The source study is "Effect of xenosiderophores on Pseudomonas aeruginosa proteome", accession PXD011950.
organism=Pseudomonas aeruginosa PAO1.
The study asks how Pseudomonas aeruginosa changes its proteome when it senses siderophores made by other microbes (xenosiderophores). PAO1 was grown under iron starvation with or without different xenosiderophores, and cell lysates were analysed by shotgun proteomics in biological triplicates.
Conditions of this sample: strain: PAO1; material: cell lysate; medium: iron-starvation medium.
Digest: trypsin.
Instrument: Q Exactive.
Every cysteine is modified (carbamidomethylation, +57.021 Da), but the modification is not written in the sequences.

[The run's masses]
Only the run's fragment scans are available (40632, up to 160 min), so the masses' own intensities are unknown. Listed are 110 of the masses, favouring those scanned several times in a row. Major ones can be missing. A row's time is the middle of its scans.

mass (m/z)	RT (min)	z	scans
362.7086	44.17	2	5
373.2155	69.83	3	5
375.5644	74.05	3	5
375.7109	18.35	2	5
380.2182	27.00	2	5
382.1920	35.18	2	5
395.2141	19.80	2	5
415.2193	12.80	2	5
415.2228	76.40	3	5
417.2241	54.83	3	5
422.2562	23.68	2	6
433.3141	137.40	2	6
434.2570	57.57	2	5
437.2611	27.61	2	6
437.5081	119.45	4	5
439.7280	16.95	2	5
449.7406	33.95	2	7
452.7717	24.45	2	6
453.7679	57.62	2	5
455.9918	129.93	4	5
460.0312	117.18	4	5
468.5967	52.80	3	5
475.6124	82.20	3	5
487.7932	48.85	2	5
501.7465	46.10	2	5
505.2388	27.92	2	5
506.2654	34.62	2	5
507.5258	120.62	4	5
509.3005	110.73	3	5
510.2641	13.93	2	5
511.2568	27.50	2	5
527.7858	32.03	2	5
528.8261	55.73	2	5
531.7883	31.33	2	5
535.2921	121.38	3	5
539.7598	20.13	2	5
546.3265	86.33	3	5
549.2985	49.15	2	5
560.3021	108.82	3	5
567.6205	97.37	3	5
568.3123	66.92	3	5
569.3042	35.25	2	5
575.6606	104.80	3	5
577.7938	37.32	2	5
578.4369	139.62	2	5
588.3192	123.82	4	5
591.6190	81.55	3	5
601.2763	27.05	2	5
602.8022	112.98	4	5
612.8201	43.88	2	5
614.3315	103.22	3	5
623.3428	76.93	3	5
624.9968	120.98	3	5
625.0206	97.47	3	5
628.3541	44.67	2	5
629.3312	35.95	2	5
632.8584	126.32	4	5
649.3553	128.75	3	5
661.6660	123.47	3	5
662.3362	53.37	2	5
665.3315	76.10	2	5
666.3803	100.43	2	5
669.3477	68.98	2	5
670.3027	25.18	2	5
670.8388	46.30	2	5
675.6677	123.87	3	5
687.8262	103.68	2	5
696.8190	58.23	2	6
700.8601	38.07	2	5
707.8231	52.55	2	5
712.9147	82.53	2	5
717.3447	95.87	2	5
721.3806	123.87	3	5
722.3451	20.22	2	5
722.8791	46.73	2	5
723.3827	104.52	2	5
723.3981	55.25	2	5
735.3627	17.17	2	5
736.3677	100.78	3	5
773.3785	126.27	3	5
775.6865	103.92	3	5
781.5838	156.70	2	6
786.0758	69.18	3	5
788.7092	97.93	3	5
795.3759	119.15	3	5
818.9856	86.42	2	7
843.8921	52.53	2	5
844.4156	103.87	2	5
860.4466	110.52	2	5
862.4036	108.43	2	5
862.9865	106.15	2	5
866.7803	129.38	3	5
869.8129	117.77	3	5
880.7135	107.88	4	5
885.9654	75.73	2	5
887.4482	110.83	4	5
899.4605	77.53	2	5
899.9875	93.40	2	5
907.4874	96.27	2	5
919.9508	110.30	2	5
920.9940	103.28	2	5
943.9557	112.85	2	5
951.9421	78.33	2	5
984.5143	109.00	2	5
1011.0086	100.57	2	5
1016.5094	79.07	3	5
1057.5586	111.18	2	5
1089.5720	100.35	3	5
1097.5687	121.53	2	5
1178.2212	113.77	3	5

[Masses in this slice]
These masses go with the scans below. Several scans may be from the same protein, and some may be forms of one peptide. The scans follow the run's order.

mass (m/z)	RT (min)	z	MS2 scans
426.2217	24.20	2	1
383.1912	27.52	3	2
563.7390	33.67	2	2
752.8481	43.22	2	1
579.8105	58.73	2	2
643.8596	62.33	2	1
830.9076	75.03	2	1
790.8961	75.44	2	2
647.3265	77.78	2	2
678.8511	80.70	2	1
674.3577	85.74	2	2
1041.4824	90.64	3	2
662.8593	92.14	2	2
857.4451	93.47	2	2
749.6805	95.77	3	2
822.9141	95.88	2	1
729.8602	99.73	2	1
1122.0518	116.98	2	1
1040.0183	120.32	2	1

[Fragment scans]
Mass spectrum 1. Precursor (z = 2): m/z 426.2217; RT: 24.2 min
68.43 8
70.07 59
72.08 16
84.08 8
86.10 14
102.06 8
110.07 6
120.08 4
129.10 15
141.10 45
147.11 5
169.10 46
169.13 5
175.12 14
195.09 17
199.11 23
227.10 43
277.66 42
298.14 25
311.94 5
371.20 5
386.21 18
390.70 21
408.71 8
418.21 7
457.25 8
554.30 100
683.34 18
What each peak is: 175.12 is y1 +R; 386.21 is y4 +GGP; 457.25 is y5 +A; 554.30 is y6 +P; 277.66 is y6(2+); 683.34 is y7 +E; 390.70 is y8(2+) +P; 169.10 is b2 +AP; 298.14 is b3 +E; 141.10 is a2; 199.11 is int PE-28; 227.10 is int PE; 70.07 is immonium P; 102.06 is immonium E
Proposed sequence: APEPAGGPR
Estimated probability: 0.99

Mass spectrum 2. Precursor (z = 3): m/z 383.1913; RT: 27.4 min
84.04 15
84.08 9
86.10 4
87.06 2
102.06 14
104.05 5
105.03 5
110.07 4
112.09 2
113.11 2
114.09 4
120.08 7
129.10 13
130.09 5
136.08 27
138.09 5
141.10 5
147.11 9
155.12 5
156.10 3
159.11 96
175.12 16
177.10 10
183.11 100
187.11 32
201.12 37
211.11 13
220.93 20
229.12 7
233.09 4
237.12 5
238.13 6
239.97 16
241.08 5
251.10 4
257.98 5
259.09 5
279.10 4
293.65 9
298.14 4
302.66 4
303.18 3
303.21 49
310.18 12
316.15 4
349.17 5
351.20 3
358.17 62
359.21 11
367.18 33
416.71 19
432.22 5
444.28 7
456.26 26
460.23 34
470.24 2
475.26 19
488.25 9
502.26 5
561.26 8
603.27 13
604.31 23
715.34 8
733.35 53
What each peak is: 175.12 is y1 +R; 303.21 is y2 +K; 475.26 is y4 +GD; 238.13 is y4(2+); 604.31 is y5 +E; 302.66 is y5(2+); 733.35 is y6 +E; 367.18 is y6(2+); 416.71 is y7(2+) +V; 460.23 is y8(2+) +S; 229.12 is b2 +EV; 316.15 is b3 +S; 293.65 is y5-18(2+); 715.34 is y6-18; 358.17 is y6-18(2+); 211.11 is b2-18; 298.14 is b3-18; 102.06 is a1; 201.12 is a2; 159.11 is int VS-28; 187.11 is int VS; 241.08 is int EE-18; 259.09 is int EE; 84.04 is immonium E-18; 84.08 is immonium K-17; 112.09 is immonium R-17
Proposed sequence: EVSVEEGDKR
Estimated probability: 0.99

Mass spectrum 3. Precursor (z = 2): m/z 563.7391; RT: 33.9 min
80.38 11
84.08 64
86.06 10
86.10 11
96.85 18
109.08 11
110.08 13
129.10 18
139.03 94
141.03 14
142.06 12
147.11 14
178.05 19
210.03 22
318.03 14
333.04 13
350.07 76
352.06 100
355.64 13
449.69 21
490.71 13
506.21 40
What each peak is: no assignments
Proposed sequence: not identified

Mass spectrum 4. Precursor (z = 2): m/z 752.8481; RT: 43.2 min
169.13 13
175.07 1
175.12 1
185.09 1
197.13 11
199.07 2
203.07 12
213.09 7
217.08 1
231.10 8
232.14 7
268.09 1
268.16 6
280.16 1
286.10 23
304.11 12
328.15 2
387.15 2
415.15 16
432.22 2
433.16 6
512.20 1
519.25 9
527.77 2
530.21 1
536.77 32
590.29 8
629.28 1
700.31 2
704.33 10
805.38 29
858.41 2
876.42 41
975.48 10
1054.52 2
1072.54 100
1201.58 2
What each peak is: 175.12 is y1 +R; 232.14 is y2 +G; 432.22 is y4 +AE; 519.25 is y5 +S; 590.29 is y6 +A; 704.33 is y7 +N; 805.38 is y8 +T; 876.42 is y9 +A; 975.48 is y10 +V; 1072.54 is y11 +P; 536.77 is y11(2+); 1201.58 is y12 +E; 203.07 is b2 +SD; 304.11 is b3 +T; 433.16 is b4 +E; 530.21 is b5 +P; 629.28 is b6 +V; 700.31 is b7 +A; 858.41 is y9-18; 527.77 is y11-18(2+); 286.10 is b3-18; 415.15 is b4-18; 512.20 is b5-18; 175.07 is a2; 169.13 is int PV-28; 197.13 is int PV; 199.07 is int DT-18; 213.09 is int TE-18; 217.08 is int DT; 231.10 is int TE; 268.16 is int PVA; 328.15 is int TEP
Proposed sequence: SDTEPVATNASAEGR
Estimated probability: 0.99

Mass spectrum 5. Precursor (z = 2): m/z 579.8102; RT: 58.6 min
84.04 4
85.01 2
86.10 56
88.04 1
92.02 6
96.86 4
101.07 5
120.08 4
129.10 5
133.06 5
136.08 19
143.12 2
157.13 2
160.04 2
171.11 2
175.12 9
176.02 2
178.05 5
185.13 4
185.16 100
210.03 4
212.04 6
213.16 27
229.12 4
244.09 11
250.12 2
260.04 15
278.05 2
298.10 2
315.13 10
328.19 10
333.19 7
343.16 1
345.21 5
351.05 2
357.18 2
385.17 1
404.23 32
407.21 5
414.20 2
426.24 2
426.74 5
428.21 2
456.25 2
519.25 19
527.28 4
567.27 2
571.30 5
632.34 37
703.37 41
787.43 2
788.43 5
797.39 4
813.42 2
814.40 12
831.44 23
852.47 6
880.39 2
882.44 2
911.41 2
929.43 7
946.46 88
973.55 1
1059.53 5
What each peak is: 175.12 is y1 +R; 333.19 is y3 +GT; 404.23 is y4 +A; 519.25 is y5 +D; 632.34 is y6 +L; 703.37 is y7 +A; 831.44 is y8 +Q; 946.46 is y9 +D; 1059.53 is y10 +I; 213.16 is b2 +VI; 328.19 is b3 +D; 456.25 is b4 +Q; 527.28 is b5 +A; 813.42 is y8-18; 814.40 is y8-17; 407.21 is y8-18(2+); 929.43 is y9-17; 185.16 is a2; 571.30 is prec-17(2+); 157.13 is int AL-28; 185.13 is int AL; 229.12 is int ID; 244.09 is int DQ; 315.13 is int DQA; 357.18 is int IDQ; 84.04 is immonium Q-17; 86.10 is immonium L/I; 88.04 is immonium D; 101.07 is immonium Q
Proposed sequence: VIDQALDAGTR
Estimated probability: 0.99

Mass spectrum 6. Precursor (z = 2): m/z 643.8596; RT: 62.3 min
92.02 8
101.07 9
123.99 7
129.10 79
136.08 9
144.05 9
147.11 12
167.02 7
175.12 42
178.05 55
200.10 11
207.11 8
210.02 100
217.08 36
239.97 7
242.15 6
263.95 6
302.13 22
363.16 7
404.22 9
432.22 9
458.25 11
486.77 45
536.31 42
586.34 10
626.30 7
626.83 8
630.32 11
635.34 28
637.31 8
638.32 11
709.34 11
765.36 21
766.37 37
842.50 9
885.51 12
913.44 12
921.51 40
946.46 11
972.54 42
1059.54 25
Relative to scan 5, the neutral mass is about 128.10 Da heavier. Recurring here: that scan's y1, y4, y9 and y10.
What each peak is: 175.12 is y1 +R; 404.22 is y4 +AGT; 946.46 is y9; 1059.54 is y10 +I; 635.34 is prec-17(2+); 101.07 is immonium Q
Proposed sequence: KVIDQALDAGTR
Estimated probability: 0.70
Not ruled out: anything else (confidence 0.30)
Probably mixed in: SEVSGGGKKPWR (2+, m/z 644.34): 217.08 is b2; 458.25 is y3; 586.34 is y4; 885.51 is y8; 972.54 is y9

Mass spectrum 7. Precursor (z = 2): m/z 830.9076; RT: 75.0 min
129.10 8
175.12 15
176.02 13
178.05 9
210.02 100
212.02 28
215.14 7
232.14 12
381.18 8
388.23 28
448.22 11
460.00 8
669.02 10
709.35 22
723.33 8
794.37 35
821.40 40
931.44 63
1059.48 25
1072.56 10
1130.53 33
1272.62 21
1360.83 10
What each peak is: 175.12 is y1 +R; 232.14 is y2 +G; 448.22 is y4 +SE; 723.33 is y6 +QF; 794.37 is y7 +A; 931.44 is y8 +H; 1059.48 is y9 +Q; 1130.53 is y10 +A; 709.35 is y13(2+) +SSL; 215.14 is a2; 821.40 is prec-18(2+)
Proposed sequence: ELSSLAQHAQFSEGR as its M+1 isotope
Estimated probability: 0.99

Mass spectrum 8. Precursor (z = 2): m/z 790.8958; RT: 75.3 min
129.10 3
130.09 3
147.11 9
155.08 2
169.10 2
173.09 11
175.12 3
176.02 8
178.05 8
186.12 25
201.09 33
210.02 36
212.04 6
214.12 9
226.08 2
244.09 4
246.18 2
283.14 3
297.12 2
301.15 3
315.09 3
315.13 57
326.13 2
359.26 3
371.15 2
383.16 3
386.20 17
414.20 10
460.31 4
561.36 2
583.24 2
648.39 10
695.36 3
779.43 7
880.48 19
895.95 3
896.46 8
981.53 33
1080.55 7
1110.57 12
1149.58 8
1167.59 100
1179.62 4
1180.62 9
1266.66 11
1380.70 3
What each peak is: 147.11 is y1 +K; 246.18 is y2 +V; 359.26 is y3 +L; 460.31 is y4 +T; 561.36 is y5 +T; 648.39 is y6 +S; 779.43 is y7 +M; 880.48 is y8 +T; 981.53 is y9 +T; 1110.57 is y10 +E; 1167.59 is y11 +G; 1266.66 is y12 +V; 1380.70 is y13 +N; 201.09 is b2 +AE; 315.13 is b3 +N; 414.20 is b4 +V; 129.10 is y1-18; 130.09 is y1-17; 1149.58 is y11-18; 297.12 is b3-18; 583.24 is b6-17; 173.09 is a2; 386.20 is a4; 186.12 is int NV-28; 214.12 is int NV; 226.08 is int EN-18; 244.09 is int EN
Proposed sequence: AENVGETTMSTTLVK
Estimated probability: 0.99

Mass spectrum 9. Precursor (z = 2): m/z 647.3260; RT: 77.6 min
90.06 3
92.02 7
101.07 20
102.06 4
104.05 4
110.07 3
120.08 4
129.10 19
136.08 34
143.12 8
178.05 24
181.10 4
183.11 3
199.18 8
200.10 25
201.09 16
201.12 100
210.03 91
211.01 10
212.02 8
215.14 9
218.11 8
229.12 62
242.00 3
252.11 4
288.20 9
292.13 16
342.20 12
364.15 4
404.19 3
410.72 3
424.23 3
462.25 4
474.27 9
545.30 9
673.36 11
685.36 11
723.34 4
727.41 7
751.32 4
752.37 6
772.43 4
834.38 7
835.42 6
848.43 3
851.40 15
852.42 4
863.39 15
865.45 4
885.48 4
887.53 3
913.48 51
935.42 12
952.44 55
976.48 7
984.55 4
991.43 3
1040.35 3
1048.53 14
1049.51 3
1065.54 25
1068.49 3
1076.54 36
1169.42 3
What each peak is: 90.06 is y1 +A; 218.11 is y2 +Q; 723.34 is y6; 851.40 is y7 +Q; 952.44 is y8 +T; 1065.54 is y9 +L; 229.12 is b2 +DL; 342.20 is b3 +L; 727.41 is b6 +TQR; 913.48 is b8 +GE; 1076.54 is b9 +Y; 200.10 is y2-18; 201.09 is y2-17; 364.15 is y3-17; 834.38 is y7-17; 935.42 is y8-17; 201.12 is a2; 885.48 is a8; 215.14 is int LT; 292.13 is int YQ; 101.07 is immonium Q; 102.06 is immonium E; 136.08 is immonium Y
Proposed sequence: DLLTQRGEYQA
Estimated probability: 0.99

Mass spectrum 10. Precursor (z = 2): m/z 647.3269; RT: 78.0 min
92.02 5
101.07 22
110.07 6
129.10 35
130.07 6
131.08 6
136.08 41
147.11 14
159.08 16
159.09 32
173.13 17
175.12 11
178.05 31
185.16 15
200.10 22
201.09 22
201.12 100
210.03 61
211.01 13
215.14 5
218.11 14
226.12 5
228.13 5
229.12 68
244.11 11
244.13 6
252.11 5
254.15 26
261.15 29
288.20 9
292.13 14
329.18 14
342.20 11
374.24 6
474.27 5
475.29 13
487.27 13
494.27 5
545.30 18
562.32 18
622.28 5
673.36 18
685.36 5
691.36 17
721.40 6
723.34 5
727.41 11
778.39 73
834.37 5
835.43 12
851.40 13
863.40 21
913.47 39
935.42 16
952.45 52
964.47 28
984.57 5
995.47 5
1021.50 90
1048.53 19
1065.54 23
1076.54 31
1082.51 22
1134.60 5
The same precursor as scan 9 and at about the same time. The peaks in common include that scan's b3, b6, b8, b9, y2, y6, y7 and y8.
What each peak is: 218.11 is y2 +QA; 723.34 is y6; 851.40 is y7 +Q; 952.45 is y8 +T; 229.12 is b2 +DL; 342.20 is b3 +L; 727.41 is b6 +TQR; 913.47 is b8 +GE; 1076.54 is b9 +Y; 200.10 is y2-18; 201.09 is y2-17; 834.37 is y7-17; 935.42 is y8-17; 201.12 is a2; 101.07 is immonium Q; 136.08 is immonium Y
Proposed sequence: DLLTQRGEYQA
Estimated probability: 0.99
Probably mixed in: ASIGWSESTLNK (2+, m/z 646.83): 147.11 is y1; 159.08 is b2; 261.15 is y2; 329.18 is b4; 374.24 is y3; 475.29 is y4; 562.32 is y5; 691.36 is y6; 778.39 is y7; 964.47 is y8; 1021.50 is y9

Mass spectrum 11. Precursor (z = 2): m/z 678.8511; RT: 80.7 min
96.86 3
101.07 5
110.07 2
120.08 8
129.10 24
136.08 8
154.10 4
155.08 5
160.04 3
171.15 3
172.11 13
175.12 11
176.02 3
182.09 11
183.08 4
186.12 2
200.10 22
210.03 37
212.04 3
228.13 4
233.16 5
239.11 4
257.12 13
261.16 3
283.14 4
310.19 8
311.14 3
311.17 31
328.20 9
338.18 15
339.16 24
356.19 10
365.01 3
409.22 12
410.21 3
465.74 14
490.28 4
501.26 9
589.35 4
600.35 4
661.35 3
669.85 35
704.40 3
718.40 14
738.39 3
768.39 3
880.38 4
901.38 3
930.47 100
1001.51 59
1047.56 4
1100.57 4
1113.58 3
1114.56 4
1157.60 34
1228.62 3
What each peak is: 175.12 is y1 +R; 490.28 is y4 +MLA; 589.35 is y5 +V; 718.40 is y6 +E; 930.47 is y8 +PD; 465.74 is y8(2+); 1001.51 is y9 +A; 501.26 is y9(2+); 1100.57 is y10 +V; 1157.60 is y11 +G; 1228.62 is y12 +A; 200.10 is b2 +QA; 257.12 is b3 +G; 356.19 is b4 +V; 182.09 is b2-18; 183.08 is b2-17; 239.11 is b3-18; 338.18 is b4-18; 339.16 is b4-17; 409.22 is b5-18; 410.21 is b5-17; 101.07 is a1; 172.11 is a2; 328.20 is a4; 669.85 is prec-18(2+); 228.13 is int AGV
Proposed sequence: QAGVAPDEVMLAR
Estimated probability: 0.99

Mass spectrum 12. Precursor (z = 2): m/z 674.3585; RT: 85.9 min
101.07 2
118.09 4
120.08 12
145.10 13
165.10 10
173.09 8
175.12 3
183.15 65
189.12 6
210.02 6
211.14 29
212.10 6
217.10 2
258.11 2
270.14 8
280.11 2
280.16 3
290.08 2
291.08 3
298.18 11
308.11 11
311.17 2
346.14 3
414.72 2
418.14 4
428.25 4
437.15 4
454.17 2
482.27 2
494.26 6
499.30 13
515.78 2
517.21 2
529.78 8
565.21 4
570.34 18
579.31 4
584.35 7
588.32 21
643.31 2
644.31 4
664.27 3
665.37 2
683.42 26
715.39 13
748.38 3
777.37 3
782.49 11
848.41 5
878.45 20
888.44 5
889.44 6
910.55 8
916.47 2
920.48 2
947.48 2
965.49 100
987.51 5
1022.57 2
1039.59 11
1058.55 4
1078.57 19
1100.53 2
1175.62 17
What each peak is: 118.09 is y1 +V; 189.12 is y2 +A; 428.25 is y5 +PAA; 584.35 is y6 +R; 715.39 is y7 +M; 878.45 is y8 +Y; 965.49 is y9 +S; 1078.57 is y10 +I; 1175.62 is y11 +P; 588.32 is y11(2+); 173.09 is b2 +TA; 270.14 is b3 +P; 947.48 is y9-18; 579.31 is y11-18(2+); 145.10 is a2; 183.15 is int PI-28; 211.14 is int PI; 280.16 is int PIS-18; 298.18 is int PIS; 311.17 is int PAAA; 748.38 is int PISYMR
Proposed sequence: TAPISYMRPAAAV
Estimated probability: 0.99

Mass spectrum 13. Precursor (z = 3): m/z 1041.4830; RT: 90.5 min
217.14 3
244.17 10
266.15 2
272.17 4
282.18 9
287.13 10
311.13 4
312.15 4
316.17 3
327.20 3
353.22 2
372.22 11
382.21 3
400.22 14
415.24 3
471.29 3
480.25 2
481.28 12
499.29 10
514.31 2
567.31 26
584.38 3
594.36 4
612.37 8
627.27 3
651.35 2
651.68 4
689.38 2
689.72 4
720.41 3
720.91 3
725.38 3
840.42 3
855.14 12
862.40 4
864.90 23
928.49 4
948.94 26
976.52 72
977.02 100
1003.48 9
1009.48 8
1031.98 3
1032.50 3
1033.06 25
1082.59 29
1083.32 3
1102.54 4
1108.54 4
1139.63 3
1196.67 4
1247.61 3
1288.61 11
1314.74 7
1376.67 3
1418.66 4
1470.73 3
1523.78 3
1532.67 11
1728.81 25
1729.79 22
What each peak is: no assignments
Proposed sequence: none found

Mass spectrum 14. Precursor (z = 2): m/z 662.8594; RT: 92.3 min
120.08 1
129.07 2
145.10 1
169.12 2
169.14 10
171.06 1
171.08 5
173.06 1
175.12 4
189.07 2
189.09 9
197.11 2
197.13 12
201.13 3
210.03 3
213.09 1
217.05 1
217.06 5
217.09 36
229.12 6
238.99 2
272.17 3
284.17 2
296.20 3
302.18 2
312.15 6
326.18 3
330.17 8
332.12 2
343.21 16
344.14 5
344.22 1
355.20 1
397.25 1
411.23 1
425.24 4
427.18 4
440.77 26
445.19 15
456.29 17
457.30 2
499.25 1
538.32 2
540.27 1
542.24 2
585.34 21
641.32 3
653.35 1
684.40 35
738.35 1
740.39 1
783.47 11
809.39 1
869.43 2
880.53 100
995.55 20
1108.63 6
What each peak is: 343.21 is y3 +PAR; 456.29 is y4 +I; 585.34 is y5 +E; 684.40 is y6 +V; 783.47 is y7 +V; 880.53 is y8 +P; 440.77 is y8(2+); 995.55 is y9 +D; 1108.63 is y10 +L; 330.17 is b3 +TDL; 445.19 is b4 +D; 542.24 is b5 +P; 641.32 is b6 +V; 740.39 is b7 +V; 869.43 is b8 +E; 326.18 is y3-17; 312.15 is b3-18; 427.18 is b4-18; 344.14 is int DLD; 425.24 is int LDPV; 538.32 is int PVVEI
Proposed sequence: TDLDPVVEIPAR
Estimated probability: 0.99

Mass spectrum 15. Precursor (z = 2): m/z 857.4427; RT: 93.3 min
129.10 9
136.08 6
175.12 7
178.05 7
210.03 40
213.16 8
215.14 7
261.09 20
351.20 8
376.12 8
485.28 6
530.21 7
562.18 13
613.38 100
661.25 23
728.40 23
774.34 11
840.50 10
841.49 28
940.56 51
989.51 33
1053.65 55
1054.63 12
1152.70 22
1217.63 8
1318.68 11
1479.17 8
What each peak is: 613.38 is y5; 728.40 is y6 +D; 841.49 is y7 +L; 940.56 is y8 +V; 1053.65 is y9 +I; 1152.70 is y10 +V; 261.09 is b2 +ME; 376.12 is b3 +D; 562.18 is b5 +DA; 661.25 is b6 +V; 774.34 is b7 +I; 129.10 is y1-18; 213.16 is int VI
Proposed sequence: MEDDAVIVLDPVNRK
Estimated probability: 0.99

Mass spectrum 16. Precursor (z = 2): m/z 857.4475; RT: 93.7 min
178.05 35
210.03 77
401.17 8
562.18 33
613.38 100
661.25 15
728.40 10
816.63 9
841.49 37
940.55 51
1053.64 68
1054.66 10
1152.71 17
The same precursor as scan 15 and at about the same time. The peaks in common include that scan's b5, b6, y5, y6, y7, y8, y9 and y10.
What each peak is: 613.38 is y5; 728.40 is y6 +D; 841.49 is y7 +L; 940.55 is y8 +V; 1053.64 is y9 +I; 1152.71 is y10 +V; 562.18 is b5; 661.25 is b6 +V; 401.17 is int DDAV
Proposed sequence: MEDDAVIVLDPVNRK
Estimated probability: 0.90

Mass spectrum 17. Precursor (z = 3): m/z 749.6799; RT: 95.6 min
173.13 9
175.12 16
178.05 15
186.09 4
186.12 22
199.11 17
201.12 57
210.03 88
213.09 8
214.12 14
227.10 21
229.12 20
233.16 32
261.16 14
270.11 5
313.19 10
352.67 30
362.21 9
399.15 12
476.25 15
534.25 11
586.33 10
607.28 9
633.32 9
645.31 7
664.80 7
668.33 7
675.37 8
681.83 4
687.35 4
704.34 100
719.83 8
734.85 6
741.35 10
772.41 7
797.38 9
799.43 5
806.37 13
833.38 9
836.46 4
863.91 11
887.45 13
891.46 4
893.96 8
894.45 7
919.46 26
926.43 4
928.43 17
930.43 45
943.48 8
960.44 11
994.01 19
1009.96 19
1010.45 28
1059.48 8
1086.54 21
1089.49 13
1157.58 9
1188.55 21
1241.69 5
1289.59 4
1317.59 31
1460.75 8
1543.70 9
What each peak is: 175.12 is y1 +R; 476.25 is y4 +SVD; 607.28 is y5 +M; 704.34 is y6 +P; 352.67 is y6(2+); 833.38 is y7 +E; 930.43 is y8 +P; 1059.48 is y9 +E; 664.80 is y12(2+) +PGD; 863.91 is y15(2+) +ERL; 928.43 is y16(2+) +E; 1009.96 is y17(2+) +Y; 229.12 is b2 +DL; 806.37 is b6; 919.46 is b7 +L; 1188.55 is b10 +PGD; 1317.59 is b11 +E; 1543.70 is b13 +PE; 201.12 is a2; 891.46 is a7; 199.11 is int EP-28; 227.10 is int EP; 270.11 is int PGD; 399.15 is int PGDE
Proposed sequence: DLYEERLPGDEPEPMSVDR
Estimated probability: 0.99
Probably mixed in: FITVANVESKAPENIVSGNEK (3+, m/z 749.39): 261.16 is b2; 362.21 is b3; 534.25 is y5; 633.32 is y6; 1086.54 is y10; 1157.58 is y11

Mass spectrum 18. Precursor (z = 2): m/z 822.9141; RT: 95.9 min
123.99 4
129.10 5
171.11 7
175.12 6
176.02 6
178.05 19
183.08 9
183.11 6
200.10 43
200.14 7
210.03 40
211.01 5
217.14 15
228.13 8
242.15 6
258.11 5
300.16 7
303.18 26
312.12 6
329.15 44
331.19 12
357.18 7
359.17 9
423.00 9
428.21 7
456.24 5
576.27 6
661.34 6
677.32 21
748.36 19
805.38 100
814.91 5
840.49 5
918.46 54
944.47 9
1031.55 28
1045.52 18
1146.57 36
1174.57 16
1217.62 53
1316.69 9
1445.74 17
What each peak is: 175.12 is y1 +R; 303.18 is y3 +AG; 576.27 is y6 +TGD; 677.32 is y7 +T; 748.36 is y8 +A; 805.38 is y9 +G; 918.46 is y10 +L; 1031.55 is y11 +L; 1146.57 is y12 +D; 1217.62 is y13 +A; 1316.69 is y14 +V; 1445.74 is y15 +E; 200.10 is b2 +AQ; 329.15 is b3 +E; 428.21 is b4 +V; 183.08 is b2-17; 312.12 is b3-17; 171.11 is int VA; 242.15 is int LGA; 258.11 is int QE; 300.16 is int EVA; 357.18 is int QEV
Proposed sequence: AQEVADLLGATTGDAGR
Estimated probability: 0.99

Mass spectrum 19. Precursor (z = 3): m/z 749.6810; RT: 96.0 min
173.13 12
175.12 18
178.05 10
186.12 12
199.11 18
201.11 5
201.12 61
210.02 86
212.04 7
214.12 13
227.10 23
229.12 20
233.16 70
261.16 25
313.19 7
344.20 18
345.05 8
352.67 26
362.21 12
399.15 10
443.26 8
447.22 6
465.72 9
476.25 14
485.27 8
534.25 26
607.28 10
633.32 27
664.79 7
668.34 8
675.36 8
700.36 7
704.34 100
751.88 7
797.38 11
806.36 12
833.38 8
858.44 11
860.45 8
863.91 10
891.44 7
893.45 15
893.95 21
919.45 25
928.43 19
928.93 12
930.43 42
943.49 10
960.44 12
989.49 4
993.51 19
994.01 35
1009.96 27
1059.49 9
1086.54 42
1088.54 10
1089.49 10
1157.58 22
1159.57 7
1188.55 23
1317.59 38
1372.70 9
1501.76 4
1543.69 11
Same precursor as scan 17 and at about the same time. Recurring here: that scan's y6, y6(2+), y7, y8, y12(2+), y15(2+), y16(2+) and y17(2+).
What each peak is: 175.12 is y1 +R; 476.25 is y4 +SVD; 607.28 is y5 +M; 704.34 is y6 +P; 352.67 is y6(2+); 833.38 is y7 +E; 930.43 is y8 +P; 465.72 is y8(2+); 664.79 is y12(2+); 863.91 is y15(2+) +ERL; 928.43 is y16(2+) +E; 1009.96 is y17(2+) +Y; 229.12 is b2 +DL; 806.36 is b6; 919.45 is b7 +L; 1188.55 is b10 +PGD; 1317.59 is b11 +E; 1543.69 is b13 +PE; 201.12 is a2; 199.11 is int EP-28; 227.10 is int EP; 399.15 is int PGDE
Proposed sequence: DLYEERLPGDEPEPMSVDR
Estimated probability: 0.99
Probably mixed in: FITVANVESKAPENIVSGNEK (3+, m/z 749.39): 261.16 is b2; 362.21 is b3; 447.22 is y4; 534.25 is y5; 633.32 is y6; 860.45 is y8; 989.49 is y9; 1086.54 is y10; 1157.58 is y11; 1372.70 is y13

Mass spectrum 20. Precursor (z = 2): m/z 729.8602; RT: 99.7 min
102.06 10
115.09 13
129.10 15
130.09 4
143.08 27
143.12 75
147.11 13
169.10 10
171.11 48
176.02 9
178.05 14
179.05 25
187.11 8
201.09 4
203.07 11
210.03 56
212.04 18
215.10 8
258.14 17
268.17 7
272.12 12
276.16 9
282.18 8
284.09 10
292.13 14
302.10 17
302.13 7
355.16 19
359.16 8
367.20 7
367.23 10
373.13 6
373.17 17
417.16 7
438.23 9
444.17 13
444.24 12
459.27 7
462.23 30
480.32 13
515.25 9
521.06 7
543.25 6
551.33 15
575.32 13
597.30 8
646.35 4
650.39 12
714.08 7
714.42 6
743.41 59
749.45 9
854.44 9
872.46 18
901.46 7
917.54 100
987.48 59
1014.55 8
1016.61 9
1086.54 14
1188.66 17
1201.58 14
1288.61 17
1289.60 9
What each peak is: 147.11 is y1 +K; 276.16 is y2 +E; 462.23 is y3 +W; 575.32 is y4 +L; 646.35 is y5 +A; 743.41 is y6 +P; 872.46 is y7 +E; 987.48 is y8 +D; 1086.54 is y9 +V; 1201.58 is y10 +D; 1288.61 is y11 +S; 171.11 is b2 +GL; 258.14 is b3 +S; 373.17 is b4 +D; 129.10 is y1-18; 130.09 is y1-17; 854.44 is y7-18; 355.16 is b4-18; 143.12 is a2; 169.10 is int PA; 187.11 is int DV-28; 203.07 is int SD; 215.10 is int DV; 282.18 is int PAL; 302.13 is int SDV; 417.16 is int SDVD; 597.30 is int PALWE; 102.06 is immonium E
Proposed sequence: GLSDVDEPALWEK
Estimated probability: 0.99
Probably mixed in: AAEGDVPAVVLAYGK (2+, m/z 730.39): 143.08 is b2; 272.12 is b3; 367.20 is y3; 438.23 is y4; 444.17 is b5; 650.39 is y6; 749.45 is y7; 917.54 is y9; 1016.61 is y10; 1188.66 is y12

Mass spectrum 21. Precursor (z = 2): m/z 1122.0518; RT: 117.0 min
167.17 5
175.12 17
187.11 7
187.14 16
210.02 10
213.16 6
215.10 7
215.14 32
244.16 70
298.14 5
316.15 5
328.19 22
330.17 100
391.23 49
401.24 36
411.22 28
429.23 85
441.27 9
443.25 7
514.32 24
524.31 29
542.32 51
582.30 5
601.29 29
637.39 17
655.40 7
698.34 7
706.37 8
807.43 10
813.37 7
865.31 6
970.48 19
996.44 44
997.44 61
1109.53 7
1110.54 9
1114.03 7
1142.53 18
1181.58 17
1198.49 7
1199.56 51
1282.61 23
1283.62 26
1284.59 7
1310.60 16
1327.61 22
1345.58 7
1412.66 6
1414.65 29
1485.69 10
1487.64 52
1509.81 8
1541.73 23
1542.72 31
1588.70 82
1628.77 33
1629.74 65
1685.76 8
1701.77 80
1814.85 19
What each peak is: 244.16 is y2 +PK; 391.23 is y3 +F; 706.37 is y6 +SEV; 807.43 is y7 +T; 970.48 is y8 +Y; 1142.53 is y10 +GD; 1199.56 is y11 +G; 1327.61 is y12 +Q; 1487.64 is y13 +C; 1588.70 is y14 +T; 1701.77 is y15 +L; 1814.85 is y16 +I; 215.14 is b2 +TL; 330.17 is b3 +D; 429.23 is b4 +V; 542.32 is b5 +I; 655.40 is b6 +L; 1310.60 is y12-17; 411.22 is b4-18; 524.31 is b5-18; 637.39 is b6-18; 187.14 is a2; 401.24 is a4; 514.32 is a5; 187.11 is int DV-28; 213.16 is int VI; 215.10 is int DV; 298.14 is int SEV-18; 316.15 is int SEV; 328.19 is int LDV; 441.27 is int LDVI
Proposed sequence: TLDVILTCQGGDYTSEVFPK
Estimated probability: 0.99

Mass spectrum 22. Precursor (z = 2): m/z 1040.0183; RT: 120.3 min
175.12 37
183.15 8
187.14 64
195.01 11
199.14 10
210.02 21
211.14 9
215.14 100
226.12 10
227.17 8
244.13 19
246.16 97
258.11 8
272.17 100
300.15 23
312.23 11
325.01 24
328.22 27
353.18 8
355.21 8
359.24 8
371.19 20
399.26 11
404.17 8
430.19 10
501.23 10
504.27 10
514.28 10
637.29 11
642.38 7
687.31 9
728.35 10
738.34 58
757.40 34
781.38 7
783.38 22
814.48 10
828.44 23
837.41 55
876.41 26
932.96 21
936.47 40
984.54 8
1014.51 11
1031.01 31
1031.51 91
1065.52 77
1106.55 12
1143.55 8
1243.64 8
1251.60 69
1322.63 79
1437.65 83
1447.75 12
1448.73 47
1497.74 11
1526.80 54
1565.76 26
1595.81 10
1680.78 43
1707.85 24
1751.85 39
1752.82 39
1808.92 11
What each peak is: 175.12 is y1 +R; 246.16 is y2 +A; 637.29 is y5 +FED; 738.34 is y6 +T; 837.41 is y7 +V; 936.47 is y8 +V; 1065.52 is y9 +E; 1251.60 is y10 +W; 1322.63 is y11 +A; 1437.65 is y12 +D; 1565.76 is y13 +K; 783.38 is y13(2+); 1680.78 is y14 +D; 876.41 is y15(2+) +A; 932.96 is y16(2+) +I; 215.14 is b2 +TL; 328.22 is b3 +I; 399.26 is b4 +A; 514.28 is b5 +D; 642.38 is b6 +K; 757.40 is b7 +D; 828.44 is b8 +A; 1014.51 is b9 +W; 1143.55 is b10 +E; 187.14 is a2; 1031.01 is prec-18(2+); 1031.51 is prec-17(2+); 199.14 is int VV; 227.17 is int LI; 244.13 is int DK; 300.15 is int IAD; 430.19 is int ADKD
Proposed sequence: TLIADKDAWEVVTFEDAR
Estimated probability: 0.90

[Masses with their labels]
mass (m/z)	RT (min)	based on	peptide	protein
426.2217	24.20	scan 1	APEPAGGPR	OmpA-like domain-containing protein (Q9I754)
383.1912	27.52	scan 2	EVSVEEGDKR	lpxC
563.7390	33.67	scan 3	unassigned	-
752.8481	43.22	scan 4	SDTEPVATNASAEGR	OmpA-like domain-containing protein (Q9I754)
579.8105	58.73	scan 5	VIDQALDAGTR	asd
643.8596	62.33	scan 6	KVIDQALDAGTR (uncertain)	asd, if the peptide is right
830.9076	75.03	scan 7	ELSSLAQHAQFSEGR as its M+1 isotope	Nudix hydrolase domain-containing protein (Q9HU13)
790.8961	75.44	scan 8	AENVGETTMSTTLVK	lpxC
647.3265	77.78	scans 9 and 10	DLLTQRGEYQA	Nudix hydrolase domain-containing protein (Q9HU13)
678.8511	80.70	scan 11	QAGVAPDEVMLAR	OmpA-like domain-containing protein (Q9I754)
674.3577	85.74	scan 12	TAPISYMRPAAAV	lpxC
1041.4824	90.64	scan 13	unassigned	-
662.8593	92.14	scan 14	TDLDPVVEIPAR	lpxC
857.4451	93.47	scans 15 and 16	MEDDAVIVLDPVNRK	asd
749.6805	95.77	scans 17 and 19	DLYEERLPGDEPEPMSVDR	Nudix hydrolase domain-containing protein (Q9HU13)
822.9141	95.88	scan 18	AQEVADLLGATTGDAGR	OmpA-like domain-containing protein (Q9I754)
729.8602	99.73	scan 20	GLSDVDEPALWEK	YaeQ family protein (Q9HXR6)
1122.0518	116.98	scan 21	TLDVILTCQGGDYTSEVFPK	asd
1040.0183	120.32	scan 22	TLIADKDAWEVVTFEDAR	lpxC

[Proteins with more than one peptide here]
- Scans 1, 4, 11 and 18: 4 peptides of OmpA-like domain-containing protein (PA0078, Q9I754). These scans cover residues 34-42, 111-123, 396-412 and 419-433 of its 449 residues.
- Scans 2, 8, 12, 14 and 22: 5 peptides of UDP-3-O-acyl-N-acetylglucosamine deacetylase (lpxC, P47205). These scans cover residues 42-68, 134-143 and 273-303 of its 303 residues.
- Scans 5, 15, 16 and 21: 3 peptides of Aspartate-semialdehyde dehydrogenase (asd, Q51344). These scans cover residues 65-84 and 103-128 of its 370 residues. Scan 6 may belong here too.
- Scans 7, 9, 10, 17 and 19: 3 peptides of Nudix hydrolase domain-containing protein (PA5176, Q9HU13). These scans cover residues 131-149, 154-168 and 178-188 of its 188 residues.